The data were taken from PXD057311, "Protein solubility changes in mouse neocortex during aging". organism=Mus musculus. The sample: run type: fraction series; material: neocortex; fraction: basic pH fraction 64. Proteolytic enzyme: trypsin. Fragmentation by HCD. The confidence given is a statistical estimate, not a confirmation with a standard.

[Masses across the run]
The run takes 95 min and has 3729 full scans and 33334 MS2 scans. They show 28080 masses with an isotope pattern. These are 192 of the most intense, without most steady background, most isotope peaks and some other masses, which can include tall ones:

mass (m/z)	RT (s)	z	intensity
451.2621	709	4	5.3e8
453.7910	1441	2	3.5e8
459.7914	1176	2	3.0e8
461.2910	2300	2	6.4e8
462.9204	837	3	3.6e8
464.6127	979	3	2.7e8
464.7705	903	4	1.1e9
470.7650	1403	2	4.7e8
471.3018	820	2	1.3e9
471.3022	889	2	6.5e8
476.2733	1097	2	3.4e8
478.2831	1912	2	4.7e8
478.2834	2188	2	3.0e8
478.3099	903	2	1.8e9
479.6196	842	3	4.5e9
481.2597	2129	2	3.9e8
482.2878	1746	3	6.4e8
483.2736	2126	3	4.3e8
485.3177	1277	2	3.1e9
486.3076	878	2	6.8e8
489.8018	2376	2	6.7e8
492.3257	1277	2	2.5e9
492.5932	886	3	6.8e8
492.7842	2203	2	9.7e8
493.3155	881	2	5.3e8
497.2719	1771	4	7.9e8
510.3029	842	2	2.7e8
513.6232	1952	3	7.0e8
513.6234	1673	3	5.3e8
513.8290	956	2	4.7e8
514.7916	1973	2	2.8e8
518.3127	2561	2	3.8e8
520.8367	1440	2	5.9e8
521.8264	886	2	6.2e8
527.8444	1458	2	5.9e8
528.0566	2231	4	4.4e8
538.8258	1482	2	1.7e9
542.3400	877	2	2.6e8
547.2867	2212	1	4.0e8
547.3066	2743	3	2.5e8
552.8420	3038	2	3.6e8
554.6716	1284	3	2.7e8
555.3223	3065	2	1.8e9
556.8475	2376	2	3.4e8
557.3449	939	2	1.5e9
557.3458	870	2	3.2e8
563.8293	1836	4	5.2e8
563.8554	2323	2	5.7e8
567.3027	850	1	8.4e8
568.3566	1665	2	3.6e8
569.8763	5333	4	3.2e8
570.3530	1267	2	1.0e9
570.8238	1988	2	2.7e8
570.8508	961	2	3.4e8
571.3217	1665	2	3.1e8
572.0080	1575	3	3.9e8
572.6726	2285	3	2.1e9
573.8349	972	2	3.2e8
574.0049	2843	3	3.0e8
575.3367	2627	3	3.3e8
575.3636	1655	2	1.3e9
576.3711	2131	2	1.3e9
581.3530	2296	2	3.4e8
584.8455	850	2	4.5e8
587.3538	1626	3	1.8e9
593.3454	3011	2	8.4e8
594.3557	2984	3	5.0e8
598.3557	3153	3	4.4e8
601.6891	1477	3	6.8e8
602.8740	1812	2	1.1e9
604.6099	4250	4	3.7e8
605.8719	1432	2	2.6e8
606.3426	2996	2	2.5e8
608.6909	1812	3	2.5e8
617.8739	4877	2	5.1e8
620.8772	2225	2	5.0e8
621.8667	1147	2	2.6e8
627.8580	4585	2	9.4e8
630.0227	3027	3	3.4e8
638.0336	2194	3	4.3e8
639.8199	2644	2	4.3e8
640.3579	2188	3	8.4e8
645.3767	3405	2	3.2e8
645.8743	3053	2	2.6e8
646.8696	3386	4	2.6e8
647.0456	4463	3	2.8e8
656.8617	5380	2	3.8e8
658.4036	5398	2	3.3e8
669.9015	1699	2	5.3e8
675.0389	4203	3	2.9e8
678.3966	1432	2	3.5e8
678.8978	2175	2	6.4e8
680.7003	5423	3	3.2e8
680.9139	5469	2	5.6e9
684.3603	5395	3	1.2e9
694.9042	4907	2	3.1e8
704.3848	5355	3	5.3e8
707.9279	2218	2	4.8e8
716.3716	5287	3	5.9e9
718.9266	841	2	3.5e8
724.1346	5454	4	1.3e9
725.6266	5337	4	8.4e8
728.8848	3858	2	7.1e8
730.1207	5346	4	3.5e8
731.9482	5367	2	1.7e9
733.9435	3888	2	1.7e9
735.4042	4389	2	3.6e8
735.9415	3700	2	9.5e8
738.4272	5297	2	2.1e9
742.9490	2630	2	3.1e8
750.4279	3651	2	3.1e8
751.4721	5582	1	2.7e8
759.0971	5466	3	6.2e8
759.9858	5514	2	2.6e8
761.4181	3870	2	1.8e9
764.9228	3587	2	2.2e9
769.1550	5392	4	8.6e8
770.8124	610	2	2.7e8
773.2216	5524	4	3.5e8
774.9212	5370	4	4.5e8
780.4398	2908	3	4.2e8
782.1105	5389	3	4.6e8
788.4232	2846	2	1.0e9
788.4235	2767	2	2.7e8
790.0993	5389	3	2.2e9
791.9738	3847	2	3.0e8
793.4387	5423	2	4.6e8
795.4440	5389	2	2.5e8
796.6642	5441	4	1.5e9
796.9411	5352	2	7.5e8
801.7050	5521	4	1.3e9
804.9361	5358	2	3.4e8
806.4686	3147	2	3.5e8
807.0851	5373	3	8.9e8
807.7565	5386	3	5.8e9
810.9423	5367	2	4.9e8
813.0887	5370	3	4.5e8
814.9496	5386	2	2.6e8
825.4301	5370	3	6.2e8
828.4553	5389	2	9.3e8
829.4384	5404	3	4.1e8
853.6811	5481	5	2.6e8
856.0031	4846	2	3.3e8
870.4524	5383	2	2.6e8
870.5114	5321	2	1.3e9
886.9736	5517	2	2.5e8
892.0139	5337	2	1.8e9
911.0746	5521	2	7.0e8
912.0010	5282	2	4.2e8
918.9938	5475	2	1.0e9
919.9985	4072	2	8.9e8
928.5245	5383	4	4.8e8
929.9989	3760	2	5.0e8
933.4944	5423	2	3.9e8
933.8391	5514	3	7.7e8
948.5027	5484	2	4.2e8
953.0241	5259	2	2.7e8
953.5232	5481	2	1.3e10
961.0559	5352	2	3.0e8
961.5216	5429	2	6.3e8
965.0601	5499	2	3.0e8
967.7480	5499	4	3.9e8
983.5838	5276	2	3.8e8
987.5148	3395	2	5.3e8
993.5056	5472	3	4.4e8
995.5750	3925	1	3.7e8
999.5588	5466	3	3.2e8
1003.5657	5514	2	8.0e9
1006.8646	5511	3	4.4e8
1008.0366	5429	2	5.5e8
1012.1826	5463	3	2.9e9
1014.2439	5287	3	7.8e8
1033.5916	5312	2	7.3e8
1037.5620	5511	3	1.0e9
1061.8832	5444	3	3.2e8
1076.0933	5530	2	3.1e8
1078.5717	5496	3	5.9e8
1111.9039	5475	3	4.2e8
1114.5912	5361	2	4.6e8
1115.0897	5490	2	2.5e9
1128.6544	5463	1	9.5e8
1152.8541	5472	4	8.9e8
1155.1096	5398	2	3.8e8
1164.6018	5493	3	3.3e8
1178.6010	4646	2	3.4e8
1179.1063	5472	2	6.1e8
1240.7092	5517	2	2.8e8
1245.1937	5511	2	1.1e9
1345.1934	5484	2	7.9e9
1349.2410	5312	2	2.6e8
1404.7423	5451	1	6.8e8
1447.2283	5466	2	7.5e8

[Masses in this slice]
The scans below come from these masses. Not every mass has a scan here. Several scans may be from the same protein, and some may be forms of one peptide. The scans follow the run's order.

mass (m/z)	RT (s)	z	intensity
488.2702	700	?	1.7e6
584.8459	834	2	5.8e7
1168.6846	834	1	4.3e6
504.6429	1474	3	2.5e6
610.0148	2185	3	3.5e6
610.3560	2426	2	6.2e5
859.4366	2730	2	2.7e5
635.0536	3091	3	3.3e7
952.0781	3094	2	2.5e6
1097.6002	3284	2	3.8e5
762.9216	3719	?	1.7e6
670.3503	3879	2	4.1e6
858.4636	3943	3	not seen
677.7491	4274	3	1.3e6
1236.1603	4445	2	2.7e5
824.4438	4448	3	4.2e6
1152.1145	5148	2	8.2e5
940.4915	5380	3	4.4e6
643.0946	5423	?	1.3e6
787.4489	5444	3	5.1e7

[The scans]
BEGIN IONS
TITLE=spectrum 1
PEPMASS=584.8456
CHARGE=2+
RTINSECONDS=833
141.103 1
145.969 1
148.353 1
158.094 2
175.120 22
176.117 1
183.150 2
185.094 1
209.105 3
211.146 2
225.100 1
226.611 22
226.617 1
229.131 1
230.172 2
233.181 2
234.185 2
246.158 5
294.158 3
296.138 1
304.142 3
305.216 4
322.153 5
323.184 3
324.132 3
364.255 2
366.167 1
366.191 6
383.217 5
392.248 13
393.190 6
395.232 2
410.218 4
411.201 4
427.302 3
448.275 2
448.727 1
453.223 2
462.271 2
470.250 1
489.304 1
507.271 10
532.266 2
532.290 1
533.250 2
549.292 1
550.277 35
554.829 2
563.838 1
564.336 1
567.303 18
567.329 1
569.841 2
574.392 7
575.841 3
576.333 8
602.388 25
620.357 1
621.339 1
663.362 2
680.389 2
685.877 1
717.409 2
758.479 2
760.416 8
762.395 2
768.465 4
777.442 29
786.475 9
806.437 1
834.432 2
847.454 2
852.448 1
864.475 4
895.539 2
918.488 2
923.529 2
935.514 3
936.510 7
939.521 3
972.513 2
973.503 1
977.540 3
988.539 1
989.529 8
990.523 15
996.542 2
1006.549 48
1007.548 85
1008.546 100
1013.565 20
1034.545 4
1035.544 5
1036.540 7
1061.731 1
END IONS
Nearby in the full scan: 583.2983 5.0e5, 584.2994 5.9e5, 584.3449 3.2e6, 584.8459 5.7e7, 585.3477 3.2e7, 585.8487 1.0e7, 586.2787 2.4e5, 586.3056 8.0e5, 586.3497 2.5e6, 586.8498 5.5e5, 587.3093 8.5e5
Peaks accounted for: y1 175.120, y2 246.158, y3 383.217, y4 470.250, y5 567.303, y6 680.389, y7 777.442, b1 392.248, b2 489.304, b3 602.388, b5 786.475, b6 923.529, b6 2+ 462.271, y1-NH3 158.094, y2-NH3 229.131, y3-NH3 366.191, y4-NH3 453.223, y5-H2O 549.292, y5-NH3 550.277, y6-NH3 663.362, y7-NH3 760.416, b5-H2O 768.465, a1 364.255, a3 574.392, a5 758.479, a6 895.539, p-H2O 2+ 575.841, p-NH3 2+ 576.333, SHA internal 296.138, PSH-H2O internal 304.142, PSH internal 322.153, PSHA internal 393.190, PLPS internal 395.232, PLPSH internal 532.290, intact tag 305.216
Suggested sequence: [+304.2071]-SPLPSHAR [99%]
Source protein: Isoform 4 of Myelin basic protein (Mbp, P04370-4)

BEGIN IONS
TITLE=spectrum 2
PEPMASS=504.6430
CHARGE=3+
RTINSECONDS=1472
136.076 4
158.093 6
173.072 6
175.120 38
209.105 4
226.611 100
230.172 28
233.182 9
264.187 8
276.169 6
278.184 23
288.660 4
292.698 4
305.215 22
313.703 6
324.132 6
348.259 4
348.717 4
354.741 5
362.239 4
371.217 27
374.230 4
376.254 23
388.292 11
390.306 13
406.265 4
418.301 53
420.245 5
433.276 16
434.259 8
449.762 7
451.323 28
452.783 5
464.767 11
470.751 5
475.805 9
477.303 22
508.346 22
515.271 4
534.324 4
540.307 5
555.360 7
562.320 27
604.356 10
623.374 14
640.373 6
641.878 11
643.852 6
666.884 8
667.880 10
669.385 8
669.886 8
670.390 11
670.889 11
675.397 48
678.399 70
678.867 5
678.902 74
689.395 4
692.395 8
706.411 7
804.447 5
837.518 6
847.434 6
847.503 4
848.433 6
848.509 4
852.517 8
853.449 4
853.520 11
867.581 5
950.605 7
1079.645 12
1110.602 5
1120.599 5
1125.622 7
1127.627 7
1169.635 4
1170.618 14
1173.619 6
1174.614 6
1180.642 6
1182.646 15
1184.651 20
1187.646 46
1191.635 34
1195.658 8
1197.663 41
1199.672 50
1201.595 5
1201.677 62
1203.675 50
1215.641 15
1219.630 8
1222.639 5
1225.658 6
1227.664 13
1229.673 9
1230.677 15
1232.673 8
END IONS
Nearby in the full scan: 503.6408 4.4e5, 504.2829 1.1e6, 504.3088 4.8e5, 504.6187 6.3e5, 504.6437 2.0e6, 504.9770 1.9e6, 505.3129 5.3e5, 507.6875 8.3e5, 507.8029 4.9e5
Peaks accounted for: y1 175.120, y2 276.169, y3 2+ 354.741, y4 837.518, y5 950.605, y5 2+ 475.805, y6 1079.645, b1 433.276, b2 562.320, b4 804.447, y1-NH3 158.093, a2 534.324, intact tag 305.215
Suggested sequence: [+304.2071]-QELEK[+304.2071]TR [90%]
Source protein: Myosin-9 (Myh9, Q8VDD5) (or a close relative)

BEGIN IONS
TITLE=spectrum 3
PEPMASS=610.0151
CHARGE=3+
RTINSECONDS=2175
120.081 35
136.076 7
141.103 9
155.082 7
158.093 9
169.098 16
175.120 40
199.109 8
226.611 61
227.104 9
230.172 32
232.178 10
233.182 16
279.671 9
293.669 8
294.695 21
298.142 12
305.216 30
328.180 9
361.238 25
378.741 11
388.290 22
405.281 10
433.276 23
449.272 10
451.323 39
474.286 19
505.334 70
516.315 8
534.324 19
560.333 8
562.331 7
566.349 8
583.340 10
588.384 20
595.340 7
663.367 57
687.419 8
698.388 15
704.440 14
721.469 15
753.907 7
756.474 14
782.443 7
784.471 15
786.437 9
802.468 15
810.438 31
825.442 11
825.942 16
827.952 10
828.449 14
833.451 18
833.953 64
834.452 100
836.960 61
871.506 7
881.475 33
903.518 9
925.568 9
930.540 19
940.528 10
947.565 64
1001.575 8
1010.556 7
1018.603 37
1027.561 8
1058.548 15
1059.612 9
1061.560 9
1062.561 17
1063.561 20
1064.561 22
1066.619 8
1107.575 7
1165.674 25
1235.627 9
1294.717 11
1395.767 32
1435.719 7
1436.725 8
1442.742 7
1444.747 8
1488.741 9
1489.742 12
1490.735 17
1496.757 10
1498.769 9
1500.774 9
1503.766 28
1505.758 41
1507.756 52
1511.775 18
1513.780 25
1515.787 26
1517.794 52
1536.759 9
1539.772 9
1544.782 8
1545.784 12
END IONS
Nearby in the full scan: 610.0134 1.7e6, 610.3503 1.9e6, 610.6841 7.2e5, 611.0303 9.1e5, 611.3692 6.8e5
Peaks accounted for: y1 175.120, y4 721.469, y4 2+ 361.238, y6 947.565, y6 2+ 474.286, y7 1018.603, y8 1165.674, y8 2+ 583.340, y9 1294.717, y10 1395.767, y10 2+ 698.388, b1 433.276, b2 534.324, b3 663.367, b4 810.438, b5 881.475, b7 1107.575, y1-NH3 158.093, y4-NH3 704.440, y6-NH3 930.540, y7-NH3 1001.575, b2-H2O 516.315, a1 405.281, a4 782.443, APE internal 298.142, immonium F 120.081, intact tag 305.216
Suggested sequence: [+304.2071]-QTEFAPEGGK[+304.2071]R [99%]
Source protein: ARL14 effector protein (Arl14ep, Q8BIX3)

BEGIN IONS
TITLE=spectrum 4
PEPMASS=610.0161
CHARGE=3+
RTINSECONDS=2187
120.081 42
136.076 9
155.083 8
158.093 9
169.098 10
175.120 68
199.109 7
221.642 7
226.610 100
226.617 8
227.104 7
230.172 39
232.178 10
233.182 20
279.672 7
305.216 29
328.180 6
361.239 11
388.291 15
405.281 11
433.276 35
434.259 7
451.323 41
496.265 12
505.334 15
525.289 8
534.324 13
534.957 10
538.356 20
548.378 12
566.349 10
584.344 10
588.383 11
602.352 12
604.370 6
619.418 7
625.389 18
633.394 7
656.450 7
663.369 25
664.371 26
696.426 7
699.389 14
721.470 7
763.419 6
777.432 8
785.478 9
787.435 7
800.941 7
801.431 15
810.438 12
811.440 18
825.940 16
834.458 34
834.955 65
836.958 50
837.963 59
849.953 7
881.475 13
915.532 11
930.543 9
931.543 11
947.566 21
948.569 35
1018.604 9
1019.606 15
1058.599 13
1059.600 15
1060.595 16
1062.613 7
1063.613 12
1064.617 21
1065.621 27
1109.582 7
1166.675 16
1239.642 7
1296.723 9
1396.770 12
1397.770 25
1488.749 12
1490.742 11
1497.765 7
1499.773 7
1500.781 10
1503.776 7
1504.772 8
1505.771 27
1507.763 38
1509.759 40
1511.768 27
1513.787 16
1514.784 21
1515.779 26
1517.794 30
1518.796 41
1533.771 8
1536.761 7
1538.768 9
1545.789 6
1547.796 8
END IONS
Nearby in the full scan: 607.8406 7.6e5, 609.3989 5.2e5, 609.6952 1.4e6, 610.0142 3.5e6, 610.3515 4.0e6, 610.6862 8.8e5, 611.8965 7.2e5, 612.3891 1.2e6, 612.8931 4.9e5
Same precursor as scan 3 and at about the same time. Recurring here: scan 3's b3, b4, b5, y1, y4, y4 2+, y6 and y7.
Peaks accounted for: y1 175.120, y4 721.470, y4 2+ 361.239, y6 947.566, y7 1018.604, b1 433.276, b2 534.324, b3 663.369, b4 810.438, b5 881.475, y1-NH3 158.093, y6-NH3 930.543, a1 405.281, immonium F 120.081, intact tag 305.216
Suggested sequence: [+304.2071]-QTEFAPEGGK[+304.2071]R [99%]
Source protein: ARL14 effector protein (Arl14ep, Q8BIX3)

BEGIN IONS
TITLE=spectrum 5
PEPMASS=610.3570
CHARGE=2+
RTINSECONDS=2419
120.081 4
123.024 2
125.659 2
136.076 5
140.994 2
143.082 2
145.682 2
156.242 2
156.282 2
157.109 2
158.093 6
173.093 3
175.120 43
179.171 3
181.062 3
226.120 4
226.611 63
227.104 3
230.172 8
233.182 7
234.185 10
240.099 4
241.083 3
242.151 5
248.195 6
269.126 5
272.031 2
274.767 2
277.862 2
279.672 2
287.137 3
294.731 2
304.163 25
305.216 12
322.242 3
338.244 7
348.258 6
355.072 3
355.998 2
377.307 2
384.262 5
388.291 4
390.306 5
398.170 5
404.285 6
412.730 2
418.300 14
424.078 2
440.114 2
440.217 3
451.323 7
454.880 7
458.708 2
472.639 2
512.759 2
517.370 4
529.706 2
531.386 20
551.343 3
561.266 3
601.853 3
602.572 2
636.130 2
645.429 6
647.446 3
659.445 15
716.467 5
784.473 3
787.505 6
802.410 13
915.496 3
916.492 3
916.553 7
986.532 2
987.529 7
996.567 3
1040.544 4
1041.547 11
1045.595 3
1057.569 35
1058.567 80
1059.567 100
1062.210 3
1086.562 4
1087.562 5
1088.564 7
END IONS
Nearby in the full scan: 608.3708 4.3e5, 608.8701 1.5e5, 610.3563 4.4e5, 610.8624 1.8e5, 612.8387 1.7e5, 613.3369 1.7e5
Peaks accounted for: y1 175.120, y2 304.163, y4 561.266, y6 802.410, b1 418.300, b2 531.386, b3 659.445, b4 787.505, b5 916.553, b6 1045.595, y1-H2O 157.109, y1-NH3 158.093, y2-NH3 287.137, a1 390.306, intact tag 305.216
Suggested sequence: [+304.2071]-LLQQEER [95%]
Source protein: Nucleolar protein 10 (Nol10, Q5RJG1)

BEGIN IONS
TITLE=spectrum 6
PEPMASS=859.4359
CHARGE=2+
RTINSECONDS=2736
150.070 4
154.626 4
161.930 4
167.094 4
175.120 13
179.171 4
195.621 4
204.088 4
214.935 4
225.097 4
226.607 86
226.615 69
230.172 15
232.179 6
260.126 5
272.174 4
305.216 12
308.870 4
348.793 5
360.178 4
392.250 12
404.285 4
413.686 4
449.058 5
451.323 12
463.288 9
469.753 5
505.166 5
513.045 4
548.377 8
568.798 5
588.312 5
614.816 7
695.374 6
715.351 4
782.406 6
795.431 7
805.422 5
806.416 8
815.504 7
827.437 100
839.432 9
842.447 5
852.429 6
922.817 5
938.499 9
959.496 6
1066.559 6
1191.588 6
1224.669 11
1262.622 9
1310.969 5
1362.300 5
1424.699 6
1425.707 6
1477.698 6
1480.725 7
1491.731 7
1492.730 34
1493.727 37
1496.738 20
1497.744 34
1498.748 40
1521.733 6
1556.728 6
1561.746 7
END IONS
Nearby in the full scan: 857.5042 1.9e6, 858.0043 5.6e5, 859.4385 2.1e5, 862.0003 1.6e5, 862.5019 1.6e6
Peaks accounted for: y1 175.120, b1 392.250, b2 463.288, b4 695.374, b5 782.406, b6 839.432, b7 938.499, b8 1066.559, y6-CH4SO 588.312, y10-CH4SO 959.496, y12-CH4SO 1191.588, y13-CH4SO 1262.622, p-CH4SO 2+ 827.437, intact tag 305.216
Suggested sequence: [+304.2071]-SAMTSGVQSVM[+15.9949]GSR [90%]
Source protein: Perilipin-3 (Plin3, Q9DBG5)

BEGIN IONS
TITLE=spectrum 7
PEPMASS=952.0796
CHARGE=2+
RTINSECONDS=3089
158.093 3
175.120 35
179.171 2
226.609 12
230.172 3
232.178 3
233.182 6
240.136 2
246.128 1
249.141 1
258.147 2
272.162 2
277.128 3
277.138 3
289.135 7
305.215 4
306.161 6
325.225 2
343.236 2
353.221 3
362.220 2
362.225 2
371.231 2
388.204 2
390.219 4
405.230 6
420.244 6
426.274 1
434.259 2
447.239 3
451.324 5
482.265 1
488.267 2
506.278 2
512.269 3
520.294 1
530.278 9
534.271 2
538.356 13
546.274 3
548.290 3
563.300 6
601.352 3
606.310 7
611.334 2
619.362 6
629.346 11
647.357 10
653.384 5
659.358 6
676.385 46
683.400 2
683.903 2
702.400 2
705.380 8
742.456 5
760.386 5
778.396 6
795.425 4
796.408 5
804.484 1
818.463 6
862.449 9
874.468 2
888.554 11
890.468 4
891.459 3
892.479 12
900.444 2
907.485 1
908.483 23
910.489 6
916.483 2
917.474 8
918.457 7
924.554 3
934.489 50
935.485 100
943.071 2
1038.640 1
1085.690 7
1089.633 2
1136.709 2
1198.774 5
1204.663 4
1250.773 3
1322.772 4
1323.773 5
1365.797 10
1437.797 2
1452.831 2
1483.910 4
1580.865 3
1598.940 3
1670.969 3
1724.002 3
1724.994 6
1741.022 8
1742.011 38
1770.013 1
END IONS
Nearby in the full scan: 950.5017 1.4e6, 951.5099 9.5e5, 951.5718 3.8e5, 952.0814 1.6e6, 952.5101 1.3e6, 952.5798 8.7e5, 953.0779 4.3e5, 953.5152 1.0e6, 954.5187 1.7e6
Peaks accounted for: y1 451.324, y2 538.356, y3 653.384, y4 1085.690, y5 1198.774, y8 1483.910, y8 2+ 742.456, b1 420.244, b3 606.310, b4 705.380, b5 818.463, b6 1250.773, b7 1365.797, b7 2+ 683.400, b8 1452.831, p-H2O 2+ 943.071, intact tag 305.215, b7 2+ M+1 683.903
Suggested sequence: [+304.2071]-DGEVIK[+304.2071]DSK[+304.2071] [90%]
Source protein: Glial fibrillary acidic protein (Gfap, P03995)

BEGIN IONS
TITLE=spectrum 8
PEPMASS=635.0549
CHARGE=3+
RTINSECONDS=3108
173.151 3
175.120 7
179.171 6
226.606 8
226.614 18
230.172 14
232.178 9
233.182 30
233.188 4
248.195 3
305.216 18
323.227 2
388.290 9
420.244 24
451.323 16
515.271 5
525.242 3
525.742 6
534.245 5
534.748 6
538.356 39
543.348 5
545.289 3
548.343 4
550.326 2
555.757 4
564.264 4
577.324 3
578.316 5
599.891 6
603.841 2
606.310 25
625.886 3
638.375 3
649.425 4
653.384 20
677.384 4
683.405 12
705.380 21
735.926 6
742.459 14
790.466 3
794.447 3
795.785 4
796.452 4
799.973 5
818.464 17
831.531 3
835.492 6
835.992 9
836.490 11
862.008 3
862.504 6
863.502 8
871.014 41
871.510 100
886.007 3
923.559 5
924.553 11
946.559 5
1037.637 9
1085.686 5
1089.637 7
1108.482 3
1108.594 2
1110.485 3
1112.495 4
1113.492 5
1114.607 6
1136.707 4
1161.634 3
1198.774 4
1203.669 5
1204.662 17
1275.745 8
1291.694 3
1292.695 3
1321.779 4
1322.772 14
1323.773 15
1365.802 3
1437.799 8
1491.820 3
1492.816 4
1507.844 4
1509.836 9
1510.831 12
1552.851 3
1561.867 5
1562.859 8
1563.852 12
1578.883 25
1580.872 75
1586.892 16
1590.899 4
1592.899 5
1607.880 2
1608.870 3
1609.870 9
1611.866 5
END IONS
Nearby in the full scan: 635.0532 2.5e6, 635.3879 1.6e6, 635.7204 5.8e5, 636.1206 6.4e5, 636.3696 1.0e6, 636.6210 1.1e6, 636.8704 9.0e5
Same neutral mass as scan 7, at another charge and at about the same time. The peaks in common include scan 7's b7, b7 2+, y1, y2, y3, y4, y5 and y8 2+.
Peaks accounted for: y1 451.323, y2 538.356, y3 653.384, y4 1085.686, y4 2+ 543.348, y5 1198.774, y5 2+ 599.891, y6 2+ 649.425, y8 2+ 742.459, b1 420.244, b3 606.310, b4 705.380, b5 818.464, b6 2+ 625.886, b7 1365.802, b7 2+ 683.405, a3 578.316, a4 677.384, a5 790.466, intact tag 305.216
Suggested sequence: [+304.2071]-DGEVIK[+304.2071]DSK[+304.2071] [99%]
Source protein: Glial fibrillary acidic protein (Gfap, P03995)

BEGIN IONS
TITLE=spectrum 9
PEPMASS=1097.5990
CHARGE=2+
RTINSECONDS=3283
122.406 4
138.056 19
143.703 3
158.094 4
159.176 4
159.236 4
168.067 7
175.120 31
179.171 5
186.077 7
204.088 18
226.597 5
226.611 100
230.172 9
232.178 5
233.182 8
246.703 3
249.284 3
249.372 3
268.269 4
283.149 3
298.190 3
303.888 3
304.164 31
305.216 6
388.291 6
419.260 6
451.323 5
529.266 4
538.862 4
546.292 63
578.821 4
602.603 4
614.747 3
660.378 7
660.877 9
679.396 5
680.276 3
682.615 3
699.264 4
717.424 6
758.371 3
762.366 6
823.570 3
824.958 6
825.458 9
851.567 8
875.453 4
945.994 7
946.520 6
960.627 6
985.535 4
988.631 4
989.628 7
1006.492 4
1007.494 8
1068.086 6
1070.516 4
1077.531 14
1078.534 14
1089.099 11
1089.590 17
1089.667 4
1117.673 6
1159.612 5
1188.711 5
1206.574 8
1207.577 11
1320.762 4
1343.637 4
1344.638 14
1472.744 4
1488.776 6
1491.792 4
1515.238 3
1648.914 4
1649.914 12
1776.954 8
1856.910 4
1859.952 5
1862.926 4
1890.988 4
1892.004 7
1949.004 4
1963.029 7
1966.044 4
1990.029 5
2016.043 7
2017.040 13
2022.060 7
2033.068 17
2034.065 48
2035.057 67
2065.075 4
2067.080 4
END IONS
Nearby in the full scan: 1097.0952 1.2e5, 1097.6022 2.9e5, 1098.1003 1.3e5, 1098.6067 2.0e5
Peaks accounted for: y1 175.120, y2 304.164, y4 546.292, y6 762.366, y7 875.453, y8 1006.492, y9 1077.531, y10 1206.574, y11 1343.637, b1 419.260, b2 851.567, b3 988.631, b4 1117.673, b5 1188.711, b6 2+ 660.378, b9 1648.914, b9 2+ 824.958, y1-NH3 158.094, y4-NH3 529.266, a2 823.570, a3 960.627, a4 1089.667, intact tag 305.216, b6 2+ M+1 660.877, b9 2+ M+1 825.458, y9 M+1 1078.534, y10 M+1 1207.577
Suggested sequence: [+304.2071]-NK[+304.2071]HEAMITDLEER [99%]
Source protein: Myosin-9 (Myh9, Q8VDD5)

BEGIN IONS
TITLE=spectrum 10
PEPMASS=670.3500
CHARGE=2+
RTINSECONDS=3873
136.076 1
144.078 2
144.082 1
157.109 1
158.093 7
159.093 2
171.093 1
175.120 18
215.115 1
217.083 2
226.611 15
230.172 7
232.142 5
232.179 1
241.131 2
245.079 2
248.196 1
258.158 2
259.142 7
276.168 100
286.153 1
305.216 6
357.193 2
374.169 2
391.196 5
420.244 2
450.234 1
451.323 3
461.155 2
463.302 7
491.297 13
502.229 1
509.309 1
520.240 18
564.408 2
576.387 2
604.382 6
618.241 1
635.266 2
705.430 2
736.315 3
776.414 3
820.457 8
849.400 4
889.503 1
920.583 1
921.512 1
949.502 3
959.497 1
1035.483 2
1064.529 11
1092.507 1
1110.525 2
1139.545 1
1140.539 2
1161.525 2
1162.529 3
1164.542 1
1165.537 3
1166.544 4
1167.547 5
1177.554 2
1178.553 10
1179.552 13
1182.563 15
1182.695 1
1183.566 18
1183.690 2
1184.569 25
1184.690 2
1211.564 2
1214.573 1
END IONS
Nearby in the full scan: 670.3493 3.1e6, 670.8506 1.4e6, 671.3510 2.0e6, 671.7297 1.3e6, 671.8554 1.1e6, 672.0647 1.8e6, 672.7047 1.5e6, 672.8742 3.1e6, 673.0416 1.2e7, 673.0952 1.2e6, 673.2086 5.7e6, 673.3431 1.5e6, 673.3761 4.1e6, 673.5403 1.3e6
Peaks accounted for: y1 175.120, y2 276.168, y3 391.196, y4 520.240, y5 635.266, y6 736.315, y7 849.400, b1 491.297, b2 604.382, b3 705.430, b4 820.457, b5 949.502, b6 1064.529, y1-H2O 157.109, y1-NH3 158.093, y2-H2O 258.158, y2-NH3 259.142, y3-NH3 374.169, y4-H2O 502.229, y5-NH3 618.241, a1 463.302, a2 576.387, a5 921.512, TD internal 217.083, DE internal 245.079, TDED internal 461.155, immonium W 159.093, intact tag 305.216
Suggested sequence: [+304.2071]-WLTDEDTR [99%]
Source protein: Protein OS-9 (Os9, Q8K2C7)

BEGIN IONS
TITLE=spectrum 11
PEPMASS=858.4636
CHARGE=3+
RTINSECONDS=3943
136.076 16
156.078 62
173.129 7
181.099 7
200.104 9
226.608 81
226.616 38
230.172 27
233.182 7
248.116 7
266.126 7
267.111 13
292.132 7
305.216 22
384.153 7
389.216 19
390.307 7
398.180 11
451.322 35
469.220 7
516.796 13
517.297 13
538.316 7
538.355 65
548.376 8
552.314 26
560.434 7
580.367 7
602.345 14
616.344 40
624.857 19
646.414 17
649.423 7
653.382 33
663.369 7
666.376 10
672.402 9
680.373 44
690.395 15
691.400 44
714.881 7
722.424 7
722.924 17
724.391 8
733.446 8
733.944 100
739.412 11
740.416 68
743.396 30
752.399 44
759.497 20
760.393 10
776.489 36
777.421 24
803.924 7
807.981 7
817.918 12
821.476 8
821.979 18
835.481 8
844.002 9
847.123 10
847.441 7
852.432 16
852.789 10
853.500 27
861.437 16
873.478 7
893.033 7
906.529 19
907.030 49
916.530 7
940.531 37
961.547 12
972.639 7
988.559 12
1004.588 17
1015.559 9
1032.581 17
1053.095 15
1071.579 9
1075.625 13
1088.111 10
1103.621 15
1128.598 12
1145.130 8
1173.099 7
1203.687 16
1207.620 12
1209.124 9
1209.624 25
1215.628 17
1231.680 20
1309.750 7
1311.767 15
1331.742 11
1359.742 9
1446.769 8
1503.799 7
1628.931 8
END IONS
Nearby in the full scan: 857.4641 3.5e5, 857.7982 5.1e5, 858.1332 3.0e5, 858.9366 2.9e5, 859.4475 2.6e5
Peaks accounted for: y1 451.322, y2 538.355, b4 777.421, b4 2+ 389.216, b6 961.547, b7 1032.581, b7 2+ 516.796, b8 1103.621, b8 2+ 552.314, b9 1231.680, b9 2+ 616.344, b10 1359.742, b10 2+ 680.373, b11 1446.769, b12 1503.799, b12 2+ 752.399, b13 2+ 817.918, b14 2+ 861.437, y5-NH3 835.481, b4-NH3 760.393, b5-NH3 873.478, b7-NH3 1015.559, b11-H2O 2+ 714.881, b12-H2O 2+ 743.396, b14-H2O 2+ 852.432, a7 1004.588, a8 1075.625, a9 1203.687, a10 1331.742, p-NH3 3+ 852.789, intact tag 305.216, b7 2+ M+1 517.297
Suggested sequence: [+304.2071]-NRSDIAAAQQSGMSLSNSK[+304.2071] [99%]
Source protein: Septin 8 (Septin8, B1AQZ0)

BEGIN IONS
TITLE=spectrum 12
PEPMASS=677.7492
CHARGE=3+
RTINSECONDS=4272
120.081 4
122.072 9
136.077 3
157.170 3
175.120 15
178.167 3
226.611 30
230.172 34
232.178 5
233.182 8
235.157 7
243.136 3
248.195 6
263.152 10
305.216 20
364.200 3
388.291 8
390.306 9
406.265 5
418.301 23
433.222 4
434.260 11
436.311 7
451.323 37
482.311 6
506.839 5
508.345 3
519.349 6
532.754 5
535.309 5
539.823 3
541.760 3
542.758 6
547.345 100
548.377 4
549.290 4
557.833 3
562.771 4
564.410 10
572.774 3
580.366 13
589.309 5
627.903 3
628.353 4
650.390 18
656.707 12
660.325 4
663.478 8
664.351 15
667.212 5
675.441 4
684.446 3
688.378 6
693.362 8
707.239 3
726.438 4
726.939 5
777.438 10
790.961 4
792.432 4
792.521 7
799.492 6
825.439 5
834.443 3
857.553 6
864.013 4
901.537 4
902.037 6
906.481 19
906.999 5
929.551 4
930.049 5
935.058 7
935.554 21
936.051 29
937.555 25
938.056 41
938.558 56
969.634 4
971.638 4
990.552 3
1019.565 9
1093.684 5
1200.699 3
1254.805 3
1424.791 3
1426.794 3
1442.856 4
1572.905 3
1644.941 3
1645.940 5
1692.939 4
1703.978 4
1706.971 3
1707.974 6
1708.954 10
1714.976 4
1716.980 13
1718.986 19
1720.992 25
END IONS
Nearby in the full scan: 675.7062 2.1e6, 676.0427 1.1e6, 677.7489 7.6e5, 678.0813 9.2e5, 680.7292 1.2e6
Peaks accounted for: y1 451.323, y2 580.366, y3 2+ 506.839, y5 1254.805, y5 2+ 627.903, y6 2+ 684.446, y8 2+ 799.492, b1 434.260, b2 535.309, b3 664.351, b4 777.438, b5 906.481, b6 1019.565, b7 2+ 726.438, b8 2+ 790.961, y6-H2O 2+ 675.441, a1 406.265, intact tag 305.216, b7 2+ M+1 726.939
Suggested sequence: [+304.2071]-ETELELK[+304.2071]EK[+304.2071] [99%]
Source protein: Septin 8 (Septin8, B1AQZ0)

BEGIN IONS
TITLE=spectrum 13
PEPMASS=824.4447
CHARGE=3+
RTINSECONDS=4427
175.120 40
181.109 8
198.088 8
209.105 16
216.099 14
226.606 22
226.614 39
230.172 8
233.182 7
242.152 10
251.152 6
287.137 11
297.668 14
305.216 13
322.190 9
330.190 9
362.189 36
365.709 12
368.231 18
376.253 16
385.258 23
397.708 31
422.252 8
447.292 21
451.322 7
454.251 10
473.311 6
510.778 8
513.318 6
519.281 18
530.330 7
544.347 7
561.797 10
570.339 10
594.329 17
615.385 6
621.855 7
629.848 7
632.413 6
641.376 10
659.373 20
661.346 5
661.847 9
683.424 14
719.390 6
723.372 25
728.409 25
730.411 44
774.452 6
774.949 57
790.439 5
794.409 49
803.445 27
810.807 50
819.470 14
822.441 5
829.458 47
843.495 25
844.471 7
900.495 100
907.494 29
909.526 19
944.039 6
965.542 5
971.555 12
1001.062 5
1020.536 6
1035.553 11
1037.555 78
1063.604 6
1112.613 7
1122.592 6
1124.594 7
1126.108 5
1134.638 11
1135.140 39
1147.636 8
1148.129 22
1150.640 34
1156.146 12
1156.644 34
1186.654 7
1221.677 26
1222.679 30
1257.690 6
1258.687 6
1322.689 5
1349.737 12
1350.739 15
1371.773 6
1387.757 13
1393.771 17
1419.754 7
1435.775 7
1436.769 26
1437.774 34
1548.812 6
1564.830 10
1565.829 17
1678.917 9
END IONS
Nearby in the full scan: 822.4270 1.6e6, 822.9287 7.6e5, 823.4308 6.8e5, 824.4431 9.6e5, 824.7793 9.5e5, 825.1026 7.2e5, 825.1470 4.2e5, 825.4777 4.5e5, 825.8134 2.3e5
Peaks accounted for: y1 175.120, y3 385.258, y4 513.318, y5 641.376, y6 728.409, y7 829.458, y8 900.495, y9 1037.555, y9 2+ 519.281, y10 1150.640, y11 1221.677, y12 1349.737, y13 1436.769, y14 1564.830, b1 376.253, b2 447.292, b3 594.329, b4 723.372, b5 794.409, b6 907.494, b7 1035.553, b8 1122.592, y3-NH3 368.231, y9-NH3 1020.536, y13-NH3 1419.754, b3-CH4SO 530.330, b4-CH4SO 659.373, b5-CH4SO 730.411, b6-CH4SO 843.495, b7-CH4SO 971.555, b10-CH4SO 1257.690, SQA internal 287.137, ALH internal 322.190, intact tag 305.216, y11 M+1 1222.679, b10-CH4SO M+1 1258.687, y12 M+1 1350.739, y13 M+1 1437.774, y14 M+1 1565.829
Suggested sequence: [+304.2071]-AAM[+15.9949]EALQSQALHATSQQPLR [99%]
Source protein: Septin 8 (Septin8, B1AQZ0)

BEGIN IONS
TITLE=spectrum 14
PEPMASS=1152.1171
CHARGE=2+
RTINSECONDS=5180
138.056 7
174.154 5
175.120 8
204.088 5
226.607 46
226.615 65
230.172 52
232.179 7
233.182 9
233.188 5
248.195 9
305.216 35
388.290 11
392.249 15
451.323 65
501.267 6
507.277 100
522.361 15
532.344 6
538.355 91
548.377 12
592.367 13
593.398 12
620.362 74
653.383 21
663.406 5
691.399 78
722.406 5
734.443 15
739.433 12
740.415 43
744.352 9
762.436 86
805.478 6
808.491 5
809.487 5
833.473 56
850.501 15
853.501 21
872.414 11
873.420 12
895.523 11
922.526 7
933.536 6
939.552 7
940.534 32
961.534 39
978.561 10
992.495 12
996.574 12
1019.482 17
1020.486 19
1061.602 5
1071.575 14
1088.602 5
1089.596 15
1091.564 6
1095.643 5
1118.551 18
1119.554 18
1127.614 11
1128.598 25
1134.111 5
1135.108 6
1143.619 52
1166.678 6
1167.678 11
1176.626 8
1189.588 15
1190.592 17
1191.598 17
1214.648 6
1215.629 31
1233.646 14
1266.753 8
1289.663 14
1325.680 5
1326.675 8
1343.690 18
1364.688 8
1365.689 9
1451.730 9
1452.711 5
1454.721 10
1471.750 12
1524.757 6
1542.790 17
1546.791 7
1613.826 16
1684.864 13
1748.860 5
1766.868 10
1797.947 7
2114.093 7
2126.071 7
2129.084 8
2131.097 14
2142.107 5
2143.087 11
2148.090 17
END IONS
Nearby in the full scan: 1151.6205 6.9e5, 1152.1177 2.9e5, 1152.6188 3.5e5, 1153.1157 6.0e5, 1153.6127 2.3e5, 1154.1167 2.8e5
Compared with scan 11, the neutral mass is about 270.15 Da lighter. Recurring here: that scan's y1 and y2. Shifted by that mass: that scan's b4 to 507.277 (b2 here), b6 to 691.399 (b4 here), b7 to 762.436 (b5 here), b8 to 833.473 (b6 here), b9 to 961.534 (b7 here).
Peaks accounted for: y1 451.323, y2 538.355, y4 739.433, y6 939.552, y8 1127.614, y9 1214.648, b1 392.249, b2 507.277, b3 620.362, b4 691.399, b5 762.436, b6 833.473, b7 961.534, b8 1089.596, b9 1176.626, b10 1233.646, b11 1364.688, b12 1451.730, y4-NH3 722.406, y6-NH3 922.526, y10-NH3 1325.680, b8-H2O 1071.575, b10-H2O 1215.629, b13-H2O 1546.791, b15-NH3 1748.860, a3 592.367, a4 663.406, a5 734.443, a6 805.478, a7 933.536, a8 1061.602, intact tag 305.216, y10-NH3 M+1 1326.675, b11 M+1 1365.689
Suggested sequence: [+304.2071]-SDIAAAQQSGMSLSNSK[+304.2071] [99%]
Source protein: Septin 8 (Septin8, B1AQZ0)

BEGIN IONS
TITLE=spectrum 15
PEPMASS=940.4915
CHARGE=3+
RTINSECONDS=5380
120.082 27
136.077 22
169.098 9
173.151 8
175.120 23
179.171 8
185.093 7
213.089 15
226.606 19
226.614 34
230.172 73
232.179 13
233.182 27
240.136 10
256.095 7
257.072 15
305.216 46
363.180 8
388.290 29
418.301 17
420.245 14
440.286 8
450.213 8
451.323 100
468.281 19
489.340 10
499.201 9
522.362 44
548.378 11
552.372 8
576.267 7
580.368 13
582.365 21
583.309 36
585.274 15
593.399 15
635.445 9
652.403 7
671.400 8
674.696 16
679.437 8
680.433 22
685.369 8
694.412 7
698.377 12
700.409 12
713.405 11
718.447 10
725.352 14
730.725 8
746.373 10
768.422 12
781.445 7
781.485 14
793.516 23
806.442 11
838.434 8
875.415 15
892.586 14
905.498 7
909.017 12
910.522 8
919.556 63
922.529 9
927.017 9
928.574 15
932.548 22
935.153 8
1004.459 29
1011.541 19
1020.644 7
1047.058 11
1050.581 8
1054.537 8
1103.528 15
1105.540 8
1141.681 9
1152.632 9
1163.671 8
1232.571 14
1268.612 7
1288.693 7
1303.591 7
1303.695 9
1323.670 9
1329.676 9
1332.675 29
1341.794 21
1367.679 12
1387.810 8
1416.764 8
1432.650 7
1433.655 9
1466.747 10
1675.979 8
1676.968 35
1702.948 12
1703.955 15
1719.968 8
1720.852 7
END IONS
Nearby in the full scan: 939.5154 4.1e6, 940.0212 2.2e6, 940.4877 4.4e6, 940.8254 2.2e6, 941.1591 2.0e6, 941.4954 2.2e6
Peaks accounted for: y1 451.323, y2 582.365, y3 713.405, y7 1387.810, y7 2+ 694.412, b1 468.281, b2 583.309, b3 746.373, b4 875.415, b5 1004.459, b6 1103.528, b7 1232.571, b9 1432.650, a1 440.286, immonium Y 136.077, intact tag 305.216, b9 M+1 1433.655
Suggested sequence: [+304.2071]-YDYEEVEAEGANK[+304.2071]MMK[+304.2071] [99%]
Source protein: Phosphoglucomutase-1 (Pgm1, Q9D0F9)
Probably mixed in: [+304.2071]-DSAM[+15.9949]IDDTVVIPSHQVSALAK[+304.2071], 3+, precursor 941.19. Ions: y2 522.362, y3 635.445, b4 725.352, y5 793.516, b5 838.434, y6 892.586, y7 1020.644, b9 1268.612, y10 1341.794, b10 1367.679

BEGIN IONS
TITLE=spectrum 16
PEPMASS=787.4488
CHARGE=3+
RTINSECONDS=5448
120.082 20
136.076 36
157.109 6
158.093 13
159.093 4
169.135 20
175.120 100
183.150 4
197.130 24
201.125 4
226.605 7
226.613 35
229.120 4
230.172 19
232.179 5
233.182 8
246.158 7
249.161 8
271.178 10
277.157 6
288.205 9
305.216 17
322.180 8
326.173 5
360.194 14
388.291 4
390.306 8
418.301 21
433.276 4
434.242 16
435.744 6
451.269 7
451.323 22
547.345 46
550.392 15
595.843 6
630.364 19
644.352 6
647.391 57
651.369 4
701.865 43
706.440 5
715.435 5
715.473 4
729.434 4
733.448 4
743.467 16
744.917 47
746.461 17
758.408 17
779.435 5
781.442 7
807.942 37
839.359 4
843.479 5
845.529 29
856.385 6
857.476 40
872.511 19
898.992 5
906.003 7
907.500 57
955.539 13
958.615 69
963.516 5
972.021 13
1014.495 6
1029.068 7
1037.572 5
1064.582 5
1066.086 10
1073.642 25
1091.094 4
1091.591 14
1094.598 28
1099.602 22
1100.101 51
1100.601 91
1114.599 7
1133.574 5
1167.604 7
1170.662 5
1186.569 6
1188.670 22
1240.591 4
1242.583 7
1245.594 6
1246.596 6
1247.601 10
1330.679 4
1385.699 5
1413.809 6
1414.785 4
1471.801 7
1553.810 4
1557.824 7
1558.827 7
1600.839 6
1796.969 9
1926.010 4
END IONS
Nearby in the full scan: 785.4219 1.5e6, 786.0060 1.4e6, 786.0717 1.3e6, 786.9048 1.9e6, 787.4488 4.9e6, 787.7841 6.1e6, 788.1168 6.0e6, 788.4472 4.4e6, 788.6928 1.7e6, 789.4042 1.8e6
Peaks accounted for: y1 175.120, y2 288.205, y3 451.269, y5 647.391, y6 746.461, y7 845.529, y8 958.615, y9 1073.642, y10 1188.670, y13 2+ 744.917, y16 2+ 907.500, y17 2+ 972.021, b1 418.301, b2 547.345, b4 743.467, b5 872.511, b9 2+ 644.352, b10 2+ 701.865, b11 2+ 758.408, b12 2+ 807.942, b13 2+ 857.476, b14 2+ 906.003, b15 2+ 955.539, y1-H2O 157.109, y1-NH3 158.093, y2-NH3 271.178, y3-NH3 434.242, y5-NH3 630.364, y6-NH3 729.434, y10-H2O 1170.662, y12-NH3 1414.785, y13-NH3 1471.801, y14-NH3 1600.839, y16-NH3 1796.969, y16-NH3 2+ 898.992, y17-NH3 1926.010, y17-NH3 2+ 963.516, b10-NH3 1385.699, a1 390.306, a4 715.473, p-H2O 3+ 781.442, PV-CO internal 169.135, PV internal 197.130, VE-CO internal 201.125, VE internal 229.120, YL-CO internal 249.161, YL internal 277.157, EPV internal 326.173, PVY internal 360.194, immonium Y 136.076, intact tag 305.216
Suggested sequence: [+304.2071]-IEPVEGSRDDIVVPVYLR [99%]
Source protein: Ubiquitin carboxyl-terminal hydrolase 11 (Usp11, Q99K46)

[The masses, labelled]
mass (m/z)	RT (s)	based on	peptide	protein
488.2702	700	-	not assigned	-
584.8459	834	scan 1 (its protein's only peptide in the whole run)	[+304.2071]-SPLPSHAR	Mbp (rests on one peptide)
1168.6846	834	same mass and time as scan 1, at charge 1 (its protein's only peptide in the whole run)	[+304.2071]-SPLPSHAR	Mbp (rests on one peptide)
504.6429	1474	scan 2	[+304.2071]-QELEK[+304.2071]TR	Myh9 (or a close relative)
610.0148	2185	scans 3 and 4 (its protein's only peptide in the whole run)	[+304.2071]-QTEFAPEGGK[+304.2071]R	Arl14ep (rests on one peptide)
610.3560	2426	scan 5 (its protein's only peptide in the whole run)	[+304.2071]-LLQQEER	Nol10 (rests on one peptide)
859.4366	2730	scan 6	[+304.2071]-SAMTSGVQSVM[+15.9949]GSR	Plin3
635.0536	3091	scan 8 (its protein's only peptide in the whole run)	[+304.2071]-DGEVIK[+304.2071]DSK[+304.2071]	Gfap (rests on one peptide)
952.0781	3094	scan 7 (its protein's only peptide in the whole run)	[+304.2071]-DGEVIK[+304.2071]DSK[+304.2071]	Gfap (rests on one peptide)
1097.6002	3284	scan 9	[+304.2071]-NK[+304.2071]HEAMITDLEER	Myh9
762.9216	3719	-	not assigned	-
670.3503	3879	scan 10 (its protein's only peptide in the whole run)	[+304.2071]-WLTDEDTR	Os9 (rests on one peptide)
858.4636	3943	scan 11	[+304.2071]-NRSDIAAAQQSGMSLSNSK[+304.2071]	Septin8
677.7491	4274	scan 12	[+304.2071]-ETELELK[+304.2071]EK[+304.2071]	Septin8
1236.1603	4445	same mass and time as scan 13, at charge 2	[+304.2071]-AAM[+15.9949]EALQSQALHATSQQPLR	Septin8
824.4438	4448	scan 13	[+304.2071]-AAM[+15.9949]EALQSQALHATSQQPLR	Septin8
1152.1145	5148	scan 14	[+304.2071]-SDIAAAQQSGMSLSNSK[+304.2071]	Septin8
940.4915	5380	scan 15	[+304.2071]-YDYEEVEAEGANK[+304.2071]MMK[+304.2071]	Pgm1
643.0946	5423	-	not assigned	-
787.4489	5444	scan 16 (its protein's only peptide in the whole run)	[+304.2071]-IEPVEGSRDDIVVPVYLR	Usp11 (rests on one peptide)

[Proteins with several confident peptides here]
- Scans 2 and 9: 2 peptides of Myosin-9 (Myh9, Q8VDD5). These scans cover residues 1023-1035 and 1044-1050 of its 1960 residues. 1 of the peptides could also come from a close relative.
- Scans 11, 12, 13 and 14: 4 peptides of Septin 8 (Septin8, B1AQZ0). These scans cover residues 354-362, 403-422 and 429-447 of its 484 residues.